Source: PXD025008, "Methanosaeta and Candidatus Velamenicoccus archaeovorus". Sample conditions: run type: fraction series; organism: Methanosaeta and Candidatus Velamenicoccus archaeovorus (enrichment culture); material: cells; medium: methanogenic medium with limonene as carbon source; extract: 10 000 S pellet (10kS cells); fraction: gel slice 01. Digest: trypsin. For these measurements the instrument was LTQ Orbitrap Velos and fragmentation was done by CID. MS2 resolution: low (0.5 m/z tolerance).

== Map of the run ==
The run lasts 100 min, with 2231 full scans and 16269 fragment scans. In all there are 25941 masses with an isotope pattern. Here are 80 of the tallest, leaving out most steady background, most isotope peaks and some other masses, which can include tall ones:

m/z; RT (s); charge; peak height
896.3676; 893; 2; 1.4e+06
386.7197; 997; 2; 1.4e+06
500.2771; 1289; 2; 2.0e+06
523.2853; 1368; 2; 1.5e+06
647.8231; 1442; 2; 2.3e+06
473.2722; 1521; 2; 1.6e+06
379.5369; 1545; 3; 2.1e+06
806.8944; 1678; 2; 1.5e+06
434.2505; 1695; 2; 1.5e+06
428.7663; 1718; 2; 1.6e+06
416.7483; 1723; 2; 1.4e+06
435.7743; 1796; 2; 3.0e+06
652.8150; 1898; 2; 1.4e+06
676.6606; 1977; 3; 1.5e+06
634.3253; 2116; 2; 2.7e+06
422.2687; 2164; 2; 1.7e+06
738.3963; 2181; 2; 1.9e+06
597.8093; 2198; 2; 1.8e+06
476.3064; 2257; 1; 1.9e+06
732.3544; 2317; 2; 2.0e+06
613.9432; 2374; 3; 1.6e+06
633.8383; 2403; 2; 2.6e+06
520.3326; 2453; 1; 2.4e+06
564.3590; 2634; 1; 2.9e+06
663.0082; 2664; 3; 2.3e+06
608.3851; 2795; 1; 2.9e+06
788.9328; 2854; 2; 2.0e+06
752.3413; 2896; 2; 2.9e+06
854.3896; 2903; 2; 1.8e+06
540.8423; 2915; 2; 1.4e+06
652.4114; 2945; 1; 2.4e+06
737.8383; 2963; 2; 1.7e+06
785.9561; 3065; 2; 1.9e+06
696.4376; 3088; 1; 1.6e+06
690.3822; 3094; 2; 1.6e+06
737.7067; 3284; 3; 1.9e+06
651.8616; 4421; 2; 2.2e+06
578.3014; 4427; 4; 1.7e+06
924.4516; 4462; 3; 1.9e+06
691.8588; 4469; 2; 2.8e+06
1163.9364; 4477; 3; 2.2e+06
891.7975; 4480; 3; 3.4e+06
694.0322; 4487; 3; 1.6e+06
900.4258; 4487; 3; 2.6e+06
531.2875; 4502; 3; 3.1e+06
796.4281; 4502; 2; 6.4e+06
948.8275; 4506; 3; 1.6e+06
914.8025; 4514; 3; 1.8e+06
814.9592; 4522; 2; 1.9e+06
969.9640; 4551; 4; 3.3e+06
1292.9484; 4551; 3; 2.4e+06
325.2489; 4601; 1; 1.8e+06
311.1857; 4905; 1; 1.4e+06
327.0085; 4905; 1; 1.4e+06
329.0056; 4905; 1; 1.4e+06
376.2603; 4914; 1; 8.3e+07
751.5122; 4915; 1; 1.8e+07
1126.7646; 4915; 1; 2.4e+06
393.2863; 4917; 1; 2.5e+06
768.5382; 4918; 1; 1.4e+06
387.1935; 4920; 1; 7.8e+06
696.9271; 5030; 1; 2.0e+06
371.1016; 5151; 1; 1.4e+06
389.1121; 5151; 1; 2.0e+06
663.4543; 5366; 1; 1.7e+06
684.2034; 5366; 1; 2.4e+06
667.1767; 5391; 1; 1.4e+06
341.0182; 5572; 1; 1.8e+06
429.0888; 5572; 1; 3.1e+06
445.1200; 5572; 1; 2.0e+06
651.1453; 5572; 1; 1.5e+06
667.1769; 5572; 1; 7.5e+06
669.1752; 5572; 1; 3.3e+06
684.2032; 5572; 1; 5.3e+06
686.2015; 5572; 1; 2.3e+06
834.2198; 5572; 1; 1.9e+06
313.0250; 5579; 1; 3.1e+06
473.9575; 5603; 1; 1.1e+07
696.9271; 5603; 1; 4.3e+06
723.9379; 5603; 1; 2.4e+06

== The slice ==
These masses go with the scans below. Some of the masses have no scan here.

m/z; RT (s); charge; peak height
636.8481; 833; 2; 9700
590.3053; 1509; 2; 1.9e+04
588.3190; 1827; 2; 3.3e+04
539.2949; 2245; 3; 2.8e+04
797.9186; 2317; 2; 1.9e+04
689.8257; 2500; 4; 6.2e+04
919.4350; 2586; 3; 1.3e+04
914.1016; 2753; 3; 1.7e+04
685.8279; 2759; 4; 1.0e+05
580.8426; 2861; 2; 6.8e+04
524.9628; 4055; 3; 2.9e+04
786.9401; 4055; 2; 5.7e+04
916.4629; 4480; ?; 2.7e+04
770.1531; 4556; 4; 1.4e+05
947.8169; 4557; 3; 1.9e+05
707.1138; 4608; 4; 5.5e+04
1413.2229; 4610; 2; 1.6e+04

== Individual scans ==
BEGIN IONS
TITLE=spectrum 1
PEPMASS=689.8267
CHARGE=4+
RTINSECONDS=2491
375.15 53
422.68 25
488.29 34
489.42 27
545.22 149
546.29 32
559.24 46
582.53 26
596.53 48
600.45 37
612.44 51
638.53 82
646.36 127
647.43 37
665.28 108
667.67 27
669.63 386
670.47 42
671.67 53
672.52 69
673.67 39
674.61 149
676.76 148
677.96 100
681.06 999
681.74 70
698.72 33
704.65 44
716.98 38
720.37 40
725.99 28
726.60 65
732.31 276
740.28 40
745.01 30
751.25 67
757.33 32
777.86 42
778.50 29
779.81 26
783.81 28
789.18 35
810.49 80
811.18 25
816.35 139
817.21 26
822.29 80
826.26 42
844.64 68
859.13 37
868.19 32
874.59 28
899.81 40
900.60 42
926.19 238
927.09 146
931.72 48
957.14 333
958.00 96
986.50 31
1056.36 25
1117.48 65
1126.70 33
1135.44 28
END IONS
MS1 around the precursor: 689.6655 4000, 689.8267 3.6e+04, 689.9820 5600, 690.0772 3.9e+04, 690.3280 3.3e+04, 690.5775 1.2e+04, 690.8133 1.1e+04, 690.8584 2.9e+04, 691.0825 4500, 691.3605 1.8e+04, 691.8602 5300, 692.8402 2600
First choice: YEDIKENITM(+15.99)REEMNPTTGIAER
Probability: 55%
Competing matches: YEDIKENITMREEM(+15.99)NPTTGIAER, probability 45%
Ions assigned under the best match:
375.15	y3
488.29	y4
545.22	y5
646.36	y6
674.61	y12^2+
822.29	y21^3+
957.14	b15^2+
638.53	b15^3+
546.29	y5 iso1
647.43	y6 iso1

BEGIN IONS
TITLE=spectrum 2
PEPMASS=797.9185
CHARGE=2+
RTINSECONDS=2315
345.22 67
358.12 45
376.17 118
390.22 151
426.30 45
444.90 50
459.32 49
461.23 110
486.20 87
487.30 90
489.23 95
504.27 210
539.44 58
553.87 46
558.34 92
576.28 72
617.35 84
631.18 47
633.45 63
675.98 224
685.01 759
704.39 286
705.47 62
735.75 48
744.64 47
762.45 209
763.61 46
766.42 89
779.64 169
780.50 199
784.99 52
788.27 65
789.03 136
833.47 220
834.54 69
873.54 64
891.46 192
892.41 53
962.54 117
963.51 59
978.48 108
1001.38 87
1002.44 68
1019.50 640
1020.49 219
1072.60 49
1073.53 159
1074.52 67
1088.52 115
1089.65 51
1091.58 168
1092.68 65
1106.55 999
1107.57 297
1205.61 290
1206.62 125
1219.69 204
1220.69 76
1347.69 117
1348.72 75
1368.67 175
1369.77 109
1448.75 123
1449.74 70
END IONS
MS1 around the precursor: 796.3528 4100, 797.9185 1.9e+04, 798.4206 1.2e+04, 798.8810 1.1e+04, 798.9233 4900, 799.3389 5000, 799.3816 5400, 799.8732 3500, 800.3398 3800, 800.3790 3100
First choice: ILYVSGEESIQQTK
Probability: 99%
Ions assigned:
376.17	y3
504.27	y4
617.35	y5
704.39	y6
833.47	y7
962.54	y8
1019.50	y9
1106.55	y10
553.87	y10^2+
1205.61	y11
1368.67	y12
685.01	y12^2+
390.22	b3
489.23	b4
576.28	b5
633.45	b6
762.45	b7
891.46	b8
978.48	b9
1091.58	b10
1219.69	b11
1347.69	b12
1448.75	b13
358.12	y3-H2O
486.20	y4-H2O
487.30	y4-NH3
1088.52	y10-H2O
675.98	y12-H2O^2+
558.34	b5-H2O
873.54	b8-H2O
1073.53	b10-H2O
461.23	a4
789.03	precursor-H2O^2+
705.47	y6 iso1
763.61	b7 iso1
834.54	y7 iso1
892.41	b8 iso1
963.51	y8 iso1
1020.49	y9 iso1
1074.52	b10-H2O iso1
1089.65	y10-H2O iso1
1092.68	b10 iso1
1107.57	y10 iso1
1206.62	y11 iso1
1220.69	b11 iso1
1348.72	b12 iso1
1369.77	y12 iso1
1449.74	b13 iso1

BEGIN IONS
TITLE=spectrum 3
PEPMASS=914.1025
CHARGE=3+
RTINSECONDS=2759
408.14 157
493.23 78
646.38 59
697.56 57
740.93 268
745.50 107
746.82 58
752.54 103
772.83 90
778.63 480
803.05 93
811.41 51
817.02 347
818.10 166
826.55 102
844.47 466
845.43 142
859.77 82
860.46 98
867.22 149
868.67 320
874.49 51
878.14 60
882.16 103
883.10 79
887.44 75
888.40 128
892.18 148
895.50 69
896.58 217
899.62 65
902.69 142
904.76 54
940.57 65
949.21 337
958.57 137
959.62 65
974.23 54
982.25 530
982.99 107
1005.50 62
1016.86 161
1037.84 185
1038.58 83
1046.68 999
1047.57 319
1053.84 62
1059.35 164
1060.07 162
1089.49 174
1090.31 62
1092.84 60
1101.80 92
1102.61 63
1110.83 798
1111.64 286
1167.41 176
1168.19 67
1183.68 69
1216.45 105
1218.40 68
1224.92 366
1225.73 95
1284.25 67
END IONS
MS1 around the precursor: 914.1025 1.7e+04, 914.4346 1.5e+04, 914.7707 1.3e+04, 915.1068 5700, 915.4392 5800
First choice: YEDIKENITMREEMNPTTGIAER
Probability: 99%
Ions assigned:
646.38	y6
844.47	y8
958.57	y9
1089.49	y10
752.54	y13^2+
868.67	y15^2+
982.25	y17^2+
1046.68	y18^2+
1110.83	y19^2+
740.93	y19^3+
1167.41	y20^2+
778.63	y20^3+
1224.92	y21^2+
817.02	y21^3+
408.14	b3
1005.50	b8
697.56	b11^2+
826.55	b13^2+
892.18	b14^2+
949.21	b15^2+
1183.68	b20^2+
874.49	b7-H2O
493.23	a4
845.43	y8 iso1
959.62	y9 iso1
1090.31	y10 iso1

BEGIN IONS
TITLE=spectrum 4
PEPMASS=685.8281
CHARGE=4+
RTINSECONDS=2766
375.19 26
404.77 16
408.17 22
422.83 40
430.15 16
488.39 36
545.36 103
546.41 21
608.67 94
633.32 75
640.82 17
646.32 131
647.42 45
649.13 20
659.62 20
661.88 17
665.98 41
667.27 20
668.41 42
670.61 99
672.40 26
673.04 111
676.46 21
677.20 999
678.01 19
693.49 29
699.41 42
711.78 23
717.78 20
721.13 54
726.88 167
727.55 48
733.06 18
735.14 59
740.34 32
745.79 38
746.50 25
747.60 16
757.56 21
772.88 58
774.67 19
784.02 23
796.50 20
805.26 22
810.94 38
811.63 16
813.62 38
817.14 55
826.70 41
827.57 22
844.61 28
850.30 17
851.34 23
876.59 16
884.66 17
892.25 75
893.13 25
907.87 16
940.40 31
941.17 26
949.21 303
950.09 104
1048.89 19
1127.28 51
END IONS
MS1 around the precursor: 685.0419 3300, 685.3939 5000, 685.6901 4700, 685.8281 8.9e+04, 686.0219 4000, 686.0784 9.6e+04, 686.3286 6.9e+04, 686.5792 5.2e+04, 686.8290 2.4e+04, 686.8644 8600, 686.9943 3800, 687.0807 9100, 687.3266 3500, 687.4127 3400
The same neutral mass as scan 3, at another charge and at about the same time. Shared peaks include scan 3's b3, b15^2+ and y6.
First choice: YEDIKENITMREEMNPTTGIAER
Probability: 99%
Ions assigned:
375.19	y3
488.39	y4
545.36	y5
646.32	y6
408.17	b3
949.21	b15^2+
726.88	b18-H2O^3+
546.41	y5 iso1
647.42	y6 iso1

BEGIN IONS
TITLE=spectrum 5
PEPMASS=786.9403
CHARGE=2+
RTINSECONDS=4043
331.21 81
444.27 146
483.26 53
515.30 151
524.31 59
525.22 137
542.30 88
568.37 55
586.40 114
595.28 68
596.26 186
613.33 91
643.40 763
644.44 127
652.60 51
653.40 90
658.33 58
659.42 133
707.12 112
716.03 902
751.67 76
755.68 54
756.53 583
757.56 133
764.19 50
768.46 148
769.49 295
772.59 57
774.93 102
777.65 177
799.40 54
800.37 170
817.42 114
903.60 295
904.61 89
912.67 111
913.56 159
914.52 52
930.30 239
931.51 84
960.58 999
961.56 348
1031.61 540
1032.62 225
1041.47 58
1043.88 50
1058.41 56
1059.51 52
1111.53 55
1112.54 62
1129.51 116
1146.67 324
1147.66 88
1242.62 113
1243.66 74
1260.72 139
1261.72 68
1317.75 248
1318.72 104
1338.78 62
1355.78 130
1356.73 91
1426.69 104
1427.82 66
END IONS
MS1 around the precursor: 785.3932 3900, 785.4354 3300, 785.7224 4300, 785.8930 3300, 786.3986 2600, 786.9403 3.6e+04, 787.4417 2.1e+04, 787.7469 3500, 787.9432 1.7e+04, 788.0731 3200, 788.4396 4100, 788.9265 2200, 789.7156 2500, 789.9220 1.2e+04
First choice: AALGNDAGFLGAALLAK
Probability: 99%
Ions assigned:
331.21	y3
444.27	y4
515.30	y5
586.40	y6
643.40	y7
756.53	y8
903.60	y9
960.58	y10
1031.61	y11
1146.67	y12
1260.72	y13
1317.75	y14
659.42	y14^2+
716.03	y15^2+
751.67	y16^2+
542.30	b6
613.33	b7
817.42	b9
1058.41	b12
1129.51	b13
1242.62	b14
1355.78	b15
1426.69	b16
568.37	y6-H2O
524.31	b6-H2O
525.22	b6-NH3
595.28	b7-H2O
596.26	b7-NH3
799.40	b9-H2O
800.37	b9-NH3
1041.47	b12-NH3
1111.53	b13-H2O
1112.54	b13-NH3
1338.78	b15-NH3
644.44	y7 iso1
757.56	y8 iso1
904.61	y9 iso1
961.56	y10 iso1
1032.62	y11 iso1
1147.66	y12 iso1
1261.72	y13 iso1
1318.72	y14 iso1
1356.73	b15 iso1
1427.82	b16 iso1

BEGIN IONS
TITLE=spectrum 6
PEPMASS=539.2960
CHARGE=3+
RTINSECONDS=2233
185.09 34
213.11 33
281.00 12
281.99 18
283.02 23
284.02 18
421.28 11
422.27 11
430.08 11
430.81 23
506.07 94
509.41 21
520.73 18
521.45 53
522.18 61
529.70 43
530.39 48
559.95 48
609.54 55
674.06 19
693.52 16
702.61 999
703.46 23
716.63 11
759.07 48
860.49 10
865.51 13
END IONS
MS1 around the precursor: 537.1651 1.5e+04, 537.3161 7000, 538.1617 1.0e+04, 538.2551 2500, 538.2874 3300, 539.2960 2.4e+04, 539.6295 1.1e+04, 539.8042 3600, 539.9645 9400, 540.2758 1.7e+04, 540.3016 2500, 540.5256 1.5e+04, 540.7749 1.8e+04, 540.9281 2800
First choice: VIGEVTPEKIEM(+15.99)VR
Probability: 99%
Ions assigned:
509.41	y8^2+
559.95	y9^2+
609.54	y10^2+
702.61	y12^2+
759.07	y13^2+
506.07	y13^3+
213.11	b2
185.09	a2

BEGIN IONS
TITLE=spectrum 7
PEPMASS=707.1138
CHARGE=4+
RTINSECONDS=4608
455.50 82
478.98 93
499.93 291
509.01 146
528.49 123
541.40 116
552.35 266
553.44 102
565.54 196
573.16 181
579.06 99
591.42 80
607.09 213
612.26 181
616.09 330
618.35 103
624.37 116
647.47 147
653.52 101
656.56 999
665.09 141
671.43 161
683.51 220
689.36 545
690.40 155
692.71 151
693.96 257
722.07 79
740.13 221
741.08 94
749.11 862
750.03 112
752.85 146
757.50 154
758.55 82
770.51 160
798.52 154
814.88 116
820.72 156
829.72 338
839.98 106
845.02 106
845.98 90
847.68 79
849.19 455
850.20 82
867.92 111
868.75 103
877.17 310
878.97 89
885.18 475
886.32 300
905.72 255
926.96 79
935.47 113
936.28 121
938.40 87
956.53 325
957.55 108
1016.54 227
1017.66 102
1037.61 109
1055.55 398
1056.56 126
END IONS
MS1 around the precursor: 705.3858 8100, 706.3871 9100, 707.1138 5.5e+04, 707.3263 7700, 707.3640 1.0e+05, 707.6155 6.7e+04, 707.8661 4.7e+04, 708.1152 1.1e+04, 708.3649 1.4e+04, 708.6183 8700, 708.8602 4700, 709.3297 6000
First choice: AVGSSQNISTAITVINTIVADSMDYVR
Probability: 90%
Ions assigned:
552.35	y4
770.51	y6
956.53	y8
1055.55	y9
528.49	y9^2+
749.11	y13^2+
798.52	y14^2+
849.19	y15^2+
905.72	y16^2+
757.50	b8
1016.54	b11
616.09	b13^2+
722.07	b15^2+
829.72	b17^2+
656.56	b14-H2O^2+
877.17	b18-H2O^2+
553.44	y4 iso1
758.55	b8 iso1
957.55	y8 iso1
1017.66	b11 iso1
1056.56	y9 iso1

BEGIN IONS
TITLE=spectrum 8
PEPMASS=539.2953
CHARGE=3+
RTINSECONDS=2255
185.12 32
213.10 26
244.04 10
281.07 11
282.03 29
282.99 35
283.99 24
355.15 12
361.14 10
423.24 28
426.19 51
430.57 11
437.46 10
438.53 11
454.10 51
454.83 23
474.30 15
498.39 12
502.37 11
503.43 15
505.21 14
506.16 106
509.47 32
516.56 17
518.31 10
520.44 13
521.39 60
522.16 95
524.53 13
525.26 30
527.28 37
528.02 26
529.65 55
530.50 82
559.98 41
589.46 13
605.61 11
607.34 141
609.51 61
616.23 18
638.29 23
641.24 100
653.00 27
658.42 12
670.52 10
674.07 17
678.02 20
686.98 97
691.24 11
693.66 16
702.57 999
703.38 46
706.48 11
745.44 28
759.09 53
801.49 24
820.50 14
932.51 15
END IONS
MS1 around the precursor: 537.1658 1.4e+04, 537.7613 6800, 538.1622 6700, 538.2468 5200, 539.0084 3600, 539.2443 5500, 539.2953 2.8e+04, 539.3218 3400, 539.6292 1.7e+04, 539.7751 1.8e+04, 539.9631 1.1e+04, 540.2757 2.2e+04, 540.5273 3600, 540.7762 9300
The same precursor as scan 6 and at about the same time. Shared peaks include that scan's b2, y8^2+, y9^2+, y10^2+, y12^2+ and y13^2+.
First choice: VIGEVTPEKIEM(+15.99)VR
Probability: 90%
Ions assigned:
509.47	y8^2+
559.98	y9^2+
609.51	y10^2+
702.57	y12^2+
759.09	y13^2+
213.10	b2
185.12	a2

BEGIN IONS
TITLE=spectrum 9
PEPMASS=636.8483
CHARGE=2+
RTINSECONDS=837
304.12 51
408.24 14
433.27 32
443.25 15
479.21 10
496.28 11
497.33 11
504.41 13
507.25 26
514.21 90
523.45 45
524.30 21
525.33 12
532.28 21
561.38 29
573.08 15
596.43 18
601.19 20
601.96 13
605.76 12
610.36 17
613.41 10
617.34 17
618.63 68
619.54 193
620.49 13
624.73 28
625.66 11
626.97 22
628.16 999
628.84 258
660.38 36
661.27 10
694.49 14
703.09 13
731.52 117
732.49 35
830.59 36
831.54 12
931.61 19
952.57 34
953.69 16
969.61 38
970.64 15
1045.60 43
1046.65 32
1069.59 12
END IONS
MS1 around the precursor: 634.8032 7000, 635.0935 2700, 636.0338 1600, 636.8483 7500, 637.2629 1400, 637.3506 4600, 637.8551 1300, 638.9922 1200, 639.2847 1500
First choice: QETIRVLEER
Probability: 15%
Competing matches: ILSLDAEEARR, probability 5%
Ions assigned under the best match:
304.12	y2
433.27	y3
969.61	b8
952.57	b8-NH3
628.16	precursor-H2O^2+
953.69	b8-NH3 iso1
970.64	b8 iso1

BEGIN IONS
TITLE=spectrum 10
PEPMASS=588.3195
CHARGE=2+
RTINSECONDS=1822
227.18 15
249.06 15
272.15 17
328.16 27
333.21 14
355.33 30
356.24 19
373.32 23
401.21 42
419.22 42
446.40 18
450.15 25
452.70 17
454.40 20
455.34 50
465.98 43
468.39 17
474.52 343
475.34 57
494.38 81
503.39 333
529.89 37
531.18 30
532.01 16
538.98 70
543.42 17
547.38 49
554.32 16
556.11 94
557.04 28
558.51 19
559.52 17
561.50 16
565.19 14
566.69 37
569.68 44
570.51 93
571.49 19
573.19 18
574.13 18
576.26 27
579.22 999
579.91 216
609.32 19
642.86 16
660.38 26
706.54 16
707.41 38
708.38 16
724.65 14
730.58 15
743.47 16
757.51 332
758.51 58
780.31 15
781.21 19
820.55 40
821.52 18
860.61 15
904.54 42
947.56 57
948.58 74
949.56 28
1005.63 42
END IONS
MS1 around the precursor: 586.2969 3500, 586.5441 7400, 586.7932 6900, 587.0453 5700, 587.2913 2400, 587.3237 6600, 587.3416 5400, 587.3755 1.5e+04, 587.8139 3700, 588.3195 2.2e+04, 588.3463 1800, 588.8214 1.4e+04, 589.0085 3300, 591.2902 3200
First choice: VATM(+15.99)PTILGEK
Probability: 99%
Ions assigned:
660.38	y6
757.51	y7
904.54	y8
1005.63	y9
503.39	y9^2+
538.98	y10^2+
419.22	b4
494.38	y9-H2O^2+
401.21	b4-H2O
579.22	precursor-H2O^2+
758.51	y7 iso1

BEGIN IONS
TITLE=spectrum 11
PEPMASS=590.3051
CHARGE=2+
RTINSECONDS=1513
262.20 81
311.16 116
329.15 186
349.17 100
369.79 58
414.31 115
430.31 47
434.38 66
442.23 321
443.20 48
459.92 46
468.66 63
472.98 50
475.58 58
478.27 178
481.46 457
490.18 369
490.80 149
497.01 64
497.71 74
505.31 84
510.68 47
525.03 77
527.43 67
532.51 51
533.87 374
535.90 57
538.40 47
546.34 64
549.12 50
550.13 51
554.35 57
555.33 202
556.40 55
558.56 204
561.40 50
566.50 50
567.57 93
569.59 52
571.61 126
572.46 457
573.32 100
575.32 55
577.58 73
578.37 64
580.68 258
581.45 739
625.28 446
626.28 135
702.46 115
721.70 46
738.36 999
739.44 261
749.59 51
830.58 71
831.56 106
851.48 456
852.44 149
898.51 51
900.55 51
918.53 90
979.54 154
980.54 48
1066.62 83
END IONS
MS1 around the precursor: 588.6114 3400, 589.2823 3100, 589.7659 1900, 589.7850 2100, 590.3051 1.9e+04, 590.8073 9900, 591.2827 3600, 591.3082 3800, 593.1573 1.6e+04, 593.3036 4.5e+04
First choice: ISQIIM(+15.99)ESSR
Probability: 99%
Ions assigned:
262.20	y2
349.17	y3
478.27	y4
625.28	y5
738.36	y6
369.79	y6^2+
851.48	y7
979.54	y8
490.18	y8^2+
1066.62	y9
533.87	y9^2+
329.15	b3
442.23	b4
555.33	b5
702.46	b6
831.56	b7
918.53	b8
311.16	b3-H2O
538.40	b5-NH3
900.55	b8-H2O
414.31	a4
527.43	a5
581.45	precursor-H2O^2+
443.20	b4 iso1
556.40	b5 iso1
626.28	y5 iso1
739.44	y6 iso1
852.44	y7 iso1
980.54	y8 iso1

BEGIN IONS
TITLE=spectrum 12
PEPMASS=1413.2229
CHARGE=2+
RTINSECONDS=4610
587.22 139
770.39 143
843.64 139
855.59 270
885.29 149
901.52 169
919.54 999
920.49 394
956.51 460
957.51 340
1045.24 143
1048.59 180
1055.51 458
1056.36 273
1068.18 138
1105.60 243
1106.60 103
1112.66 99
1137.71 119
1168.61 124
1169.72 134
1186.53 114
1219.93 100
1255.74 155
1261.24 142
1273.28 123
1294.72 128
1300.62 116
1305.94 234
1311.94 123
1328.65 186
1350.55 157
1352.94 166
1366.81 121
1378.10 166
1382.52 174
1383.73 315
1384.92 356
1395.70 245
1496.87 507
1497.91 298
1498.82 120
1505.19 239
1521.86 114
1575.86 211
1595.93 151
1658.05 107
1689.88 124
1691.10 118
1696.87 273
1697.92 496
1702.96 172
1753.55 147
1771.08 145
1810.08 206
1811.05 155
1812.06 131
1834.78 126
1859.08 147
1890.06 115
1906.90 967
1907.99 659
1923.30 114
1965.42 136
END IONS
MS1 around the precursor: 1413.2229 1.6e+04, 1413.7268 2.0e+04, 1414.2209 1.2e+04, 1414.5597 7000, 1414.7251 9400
Same neutral mass as scan 7, in a different charge state and at about the same time. The peaks in common include that scan's y6, y8 and y9.
First choice: AVGSSQNISTAITVINTIVADSMDYVR
Probability: 99%
Ions assigned:
770.39	y6
885.29	y7
956.51	y8
1055.51	y9
1168.61	y10
1383.73	y12
1496.87	y13
1595.93	y14
1696.87	y15
1810.08	y16
1378.10	y26^2+
1658.05	b17
1771.08	b18
1112.66	b12-NH3
957.51	y8 iso1
1056.36	y9 iso1
1497.91	y13 iso1
1811.05	y16 iso1

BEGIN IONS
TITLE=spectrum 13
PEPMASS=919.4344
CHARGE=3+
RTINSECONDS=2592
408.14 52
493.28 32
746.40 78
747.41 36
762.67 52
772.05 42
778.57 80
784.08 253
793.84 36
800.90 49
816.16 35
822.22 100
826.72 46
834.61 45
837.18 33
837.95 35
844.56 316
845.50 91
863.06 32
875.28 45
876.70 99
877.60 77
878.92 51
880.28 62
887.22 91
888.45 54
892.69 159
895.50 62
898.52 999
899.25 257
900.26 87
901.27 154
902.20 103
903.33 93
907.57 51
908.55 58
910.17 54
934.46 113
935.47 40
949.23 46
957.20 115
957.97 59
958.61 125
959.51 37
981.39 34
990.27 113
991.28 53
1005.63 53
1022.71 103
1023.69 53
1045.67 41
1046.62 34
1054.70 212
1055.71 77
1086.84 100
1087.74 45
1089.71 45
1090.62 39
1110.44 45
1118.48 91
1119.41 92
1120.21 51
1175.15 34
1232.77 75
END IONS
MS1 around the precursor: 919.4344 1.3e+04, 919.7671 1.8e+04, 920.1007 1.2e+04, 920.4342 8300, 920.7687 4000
Relative to scan 3, this peptide measures about 16.00 Da heavier. Recurring here: scan 3's b3, y8 and y9. Shifted by that mass, divided by the ion's charge: that scan's b13^2+ to 834.61, b15^2+ to 957.20, y15^2+ to 876.70, y17^2+ to 990.27, y18^2+ to 1054.70.
First choice: YEDIKENITM(+15.99)REEMNPTTGIAER
Probability: 85%
Competing matches: YEDIKENITMREEM(+15.99)NPTTGIAER, probability 15%
Ions assigned under the best match:
844.56	y8
958.61	y9
876.70	y15^2+
990.27	y17^2+
1054.70	y18^2+
1118.48	y19^2+
784.08	y20^3+
1232.77	y21^2+
822.22	y21^3+
408.14	b3
778.57	b6
892.69	b7
834.61	b13^2+
957.20	b15^2+
845.50	y8 iso1
959.51	y9 iso1

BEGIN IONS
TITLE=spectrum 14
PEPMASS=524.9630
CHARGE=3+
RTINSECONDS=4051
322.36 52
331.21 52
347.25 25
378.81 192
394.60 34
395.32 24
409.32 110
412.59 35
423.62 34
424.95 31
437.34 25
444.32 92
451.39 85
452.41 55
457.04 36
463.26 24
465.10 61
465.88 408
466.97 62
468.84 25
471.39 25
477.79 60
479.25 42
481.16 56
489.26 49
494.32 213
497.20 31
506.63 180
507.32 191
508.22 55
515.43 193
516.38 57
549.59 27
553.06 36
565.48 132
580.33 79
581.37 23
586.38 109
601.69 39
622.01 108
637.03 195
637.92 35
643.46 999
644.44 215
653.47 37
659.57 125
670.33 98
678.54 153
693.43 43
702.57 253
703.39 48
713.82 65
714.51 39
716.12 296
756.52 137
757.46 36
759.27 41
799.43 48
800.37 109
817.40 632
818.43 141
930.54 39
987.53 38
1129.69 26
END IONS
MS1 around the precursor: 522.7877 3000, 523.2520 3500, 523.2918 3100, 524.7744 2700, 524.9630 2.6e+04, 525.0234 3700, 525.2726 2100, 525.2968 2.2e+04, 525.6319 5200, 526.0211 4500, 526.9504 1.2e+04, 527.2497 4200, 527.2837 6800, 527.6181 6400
The same neutral mass as scan 5, at another charge and at about the same time. Recurring here: scan 5's y3, y4, y5, y6, y7, y8, y14^2+ and y15^2+.
First choice: AALGNDAGFLGAALLAK
Probability: 99%
Ions assigned:
331.21	y3
444.32	y4
515.43	y5
586.38	y6
643.46	y7
756.52	y8
378.81	y8^2+
659.57	y14^2+
716.12	y15^2+
670.33	b8
817.40	b9
930.54	b10
465.88	b10^2+
987.53	b11
494.32	b11^2+
565.48	b13^2+
678.54	b15^2+
799.43	b9-H2O
800.37	b9-NH3
409.32	b9^2+ or b5-H2O
622.01	b14^2+ or y13-H2O^2+
644.44	y7 iso1
757.46	y8 iso1
818.43	b9 iso1

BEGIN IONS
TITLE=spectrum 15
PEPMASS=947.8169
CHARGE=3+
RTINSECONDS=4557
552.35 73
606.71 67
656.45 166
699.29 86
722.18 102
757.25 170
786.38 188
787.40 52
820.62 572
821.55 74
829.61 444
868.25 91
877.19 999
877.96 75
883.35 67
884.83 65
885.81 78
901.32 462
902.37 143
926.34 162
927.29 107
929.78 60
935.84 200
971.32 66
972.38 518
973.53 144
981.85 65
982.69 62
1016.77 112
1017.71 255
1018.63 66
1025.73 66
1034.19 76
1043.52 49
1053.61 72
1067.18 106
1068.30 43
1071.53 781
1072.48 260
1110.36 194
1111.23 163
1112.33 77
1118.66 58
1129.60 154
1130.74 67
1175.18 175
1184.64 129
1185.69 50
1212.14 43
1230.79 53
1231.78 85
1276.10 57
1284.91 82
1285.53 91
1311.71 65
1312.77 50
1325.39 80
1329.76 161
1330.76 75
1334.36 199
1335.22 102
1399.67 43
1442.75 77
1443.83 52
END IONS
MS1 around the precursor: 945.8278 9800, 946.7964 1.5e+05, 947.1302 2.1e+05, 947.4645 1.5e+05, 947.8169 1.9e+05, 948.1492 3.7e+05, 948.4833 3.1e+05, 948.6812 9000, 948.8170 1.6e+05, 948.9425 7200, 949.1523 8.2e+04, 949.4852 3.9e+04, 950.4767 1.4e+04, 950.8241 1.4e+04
Compared with scan 12, this peptide measures about 16.00 Da heavier. Shifted by that mass: scan 12's y6 to 786.38, y7 to 901.32, y8 to 972.38, y9 to 1071.53, y10 to 1184.64.
First choice: AVGSSQNISTAITVINTIVADSM(+15.99)DYVR
Probability: 99%
Ions assigned:
552.35	y4
699.29	y5
786.38	y6
901.32	y7
972.38	y8
1071.53	y9
1184.64	y10
1285.53	y11
1399.67	y12
1129.60	b12
1230.79	b13
1329.76	b14
1442.75	b15
722.18	b15^2+
829.61	b17^2+
935.84	b19^2+
1284.91	b25^2+
1334.36	b26^2+
883.35	y7-H2O
1034.19	y19-H2O^2+
1311.71	b14-H2O
656.45	b14-H2O^2+
820.62	b17-H2O^2+
877.19	b18-H2O^2+
1325.39	b26-H2O^2+
757.25	y13^2+ or b8
787.40	y6 iso1
902.37	y7 iso1
973.53	y8 iso1
1072.48	y9 iso1
1130.74	b12 iso1
1185.69	y10 iso1
1312.77	b14-H2O iso1
1330.76	b14 iso1
1443.83	b15 iso1

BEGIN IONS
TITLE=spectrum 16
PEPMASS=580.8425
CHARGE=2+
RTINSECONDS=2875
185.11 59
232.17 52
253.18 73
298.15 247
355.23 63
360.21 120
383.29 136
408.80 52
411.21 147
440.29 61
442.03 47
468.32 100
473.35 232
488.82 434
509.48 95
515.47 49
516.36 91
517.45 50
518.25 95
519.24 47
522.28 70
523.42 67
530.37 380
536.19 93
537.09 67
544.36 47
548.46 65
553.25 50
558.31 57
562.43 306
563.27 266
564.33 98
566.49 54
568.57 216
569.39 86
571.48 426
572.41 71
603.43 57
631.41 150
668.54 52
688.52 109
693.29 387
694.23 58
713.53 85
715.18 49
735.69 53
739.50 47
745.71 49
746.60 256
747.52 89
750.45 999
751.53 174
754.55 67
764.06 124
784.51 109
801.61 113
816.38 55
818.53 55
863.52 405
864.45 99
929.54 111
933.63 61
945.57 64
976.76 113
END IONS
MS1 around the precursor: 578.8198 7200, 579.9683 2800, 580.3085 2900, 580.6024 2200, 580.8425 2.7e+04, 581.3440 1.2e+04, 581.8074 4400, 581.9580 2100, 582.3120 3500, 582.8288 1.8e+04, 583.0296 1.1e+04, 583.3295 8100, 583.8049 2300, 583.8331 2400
First choice: IAIIGYGIQGR
Probability: 99%
Ions assigned:
232.17	y2
360.21	y3
473.35	y4
530.37	y5
693.29	y6
750.45	y7
863.52	y8
488.82	y9^2+
185.11	b2
298.15	b3
411.21	b4
468.32	b5
631.41	b6
688.52	b7
801.61	b8
929.54	b9
383.29	a4
603.43	a6
571.48	precursor-H2O^2+
694.23	y6 iso1
751.53	y7 iso1
864.45	y8 iso1

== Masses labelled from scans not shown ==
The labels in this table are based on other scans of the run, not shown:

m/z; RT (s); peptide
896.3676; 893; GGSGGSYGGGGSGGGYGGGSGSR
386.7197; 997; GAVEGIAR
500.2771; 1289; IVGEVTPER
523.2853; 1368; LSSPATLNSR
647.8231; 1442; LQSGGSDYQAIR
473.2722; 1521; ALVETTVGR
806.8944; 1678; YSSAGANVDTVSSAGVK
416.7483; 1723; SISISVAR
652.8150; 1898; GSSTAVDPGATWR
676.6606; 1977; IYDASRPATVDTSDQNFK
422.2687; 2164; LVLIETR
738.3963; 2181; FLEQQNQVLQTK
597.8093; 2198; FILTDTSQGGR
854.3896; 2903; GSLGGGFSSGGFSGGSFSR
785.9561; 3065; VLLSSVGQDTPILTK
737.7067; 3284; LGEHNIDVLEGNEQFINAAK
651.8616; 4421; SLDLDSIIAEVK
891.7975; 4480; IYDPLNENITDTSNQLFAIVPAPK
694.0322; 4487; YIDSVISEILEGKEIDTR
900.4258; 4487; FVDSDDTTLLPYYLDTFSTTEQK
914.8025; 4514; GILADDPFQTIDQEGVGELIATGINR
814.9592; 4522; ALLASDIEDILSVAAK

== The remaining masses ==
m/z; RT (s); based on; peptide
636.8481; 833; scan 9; QETIRVLEER (only a guess)
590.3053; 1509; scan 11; ISQIIM(+15.99)ESSR
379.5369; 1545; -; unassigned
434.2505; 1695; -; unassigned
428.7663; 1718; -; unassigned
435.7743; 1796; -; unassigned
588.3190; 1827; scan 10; VATM(+15.99)PTILGEK
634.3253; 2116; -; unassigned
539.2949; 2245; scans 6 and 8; VIGEVTPEKIEM(+15.99)VR
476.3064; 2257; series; probably a PEG-type polymer or detergent, in a series 44.026 Da apart in neutral mass
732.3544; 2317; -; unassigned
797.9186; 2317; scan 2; ILYVSGEESIQQTK
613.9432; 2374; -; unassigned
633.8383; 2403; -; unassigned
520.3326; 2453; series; probably a PEG-type polymer or detergent, in a series 44.026 Da apart in neutral mass
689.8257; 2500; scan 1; YEDIKENITM(+15.99)REEMNPTTGIAER (site uncertain)
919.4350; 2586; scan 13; YEDIKENITM(+15.99)REEMNPTTGIAER (site uncertain)
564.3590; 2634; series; probably a PEG-type polymer or detergent, in a series 44.026 Da apart in neutral mass
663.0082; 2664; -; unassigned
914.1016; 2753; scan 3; YEDIKENITMREEMNPTTGIAER
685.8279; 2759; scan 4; YEDIKENITMREEMNPTTGIAER
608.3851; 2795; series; probably a PEG-type polymer or detergent, in a series 44.026 Da apart in neutral mass
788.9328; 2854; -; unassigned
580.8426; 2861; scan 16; IAIIGYGIQGR
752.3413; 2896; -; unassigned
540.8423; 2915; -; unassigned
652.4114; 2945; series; probably a PEG-type polymer or detergent, in a series 44.026 Da apart in neutral mass
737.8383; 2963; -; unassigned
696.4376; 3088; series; probably a PEG-type polymer or detergent, in a series 44.026 Da apart in neutral mass
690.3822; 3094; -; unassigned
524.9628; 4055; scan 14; AALGNDAGFLGAALLAK
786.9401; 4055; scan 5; AALGNDAGFLGAALLAK
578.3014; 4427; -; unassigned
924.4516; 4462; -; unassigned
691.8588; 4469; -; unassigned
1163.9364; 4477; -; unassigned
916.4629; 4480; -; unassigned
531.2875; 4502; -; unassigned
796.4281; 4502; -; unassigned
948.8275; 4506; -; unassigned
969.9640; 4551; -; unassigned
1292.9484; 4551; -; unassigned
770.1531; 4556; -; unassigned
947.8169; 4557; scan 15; AVGSSQNISTAITVINTIVADSM(+15.99)DYVR
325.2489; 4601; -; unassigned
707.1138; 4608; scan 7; AVGSSQNISTAITVINTIVADSMDYVR
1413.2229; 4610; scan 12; AVGSSQNISTAITVINTIVADSMDYVR
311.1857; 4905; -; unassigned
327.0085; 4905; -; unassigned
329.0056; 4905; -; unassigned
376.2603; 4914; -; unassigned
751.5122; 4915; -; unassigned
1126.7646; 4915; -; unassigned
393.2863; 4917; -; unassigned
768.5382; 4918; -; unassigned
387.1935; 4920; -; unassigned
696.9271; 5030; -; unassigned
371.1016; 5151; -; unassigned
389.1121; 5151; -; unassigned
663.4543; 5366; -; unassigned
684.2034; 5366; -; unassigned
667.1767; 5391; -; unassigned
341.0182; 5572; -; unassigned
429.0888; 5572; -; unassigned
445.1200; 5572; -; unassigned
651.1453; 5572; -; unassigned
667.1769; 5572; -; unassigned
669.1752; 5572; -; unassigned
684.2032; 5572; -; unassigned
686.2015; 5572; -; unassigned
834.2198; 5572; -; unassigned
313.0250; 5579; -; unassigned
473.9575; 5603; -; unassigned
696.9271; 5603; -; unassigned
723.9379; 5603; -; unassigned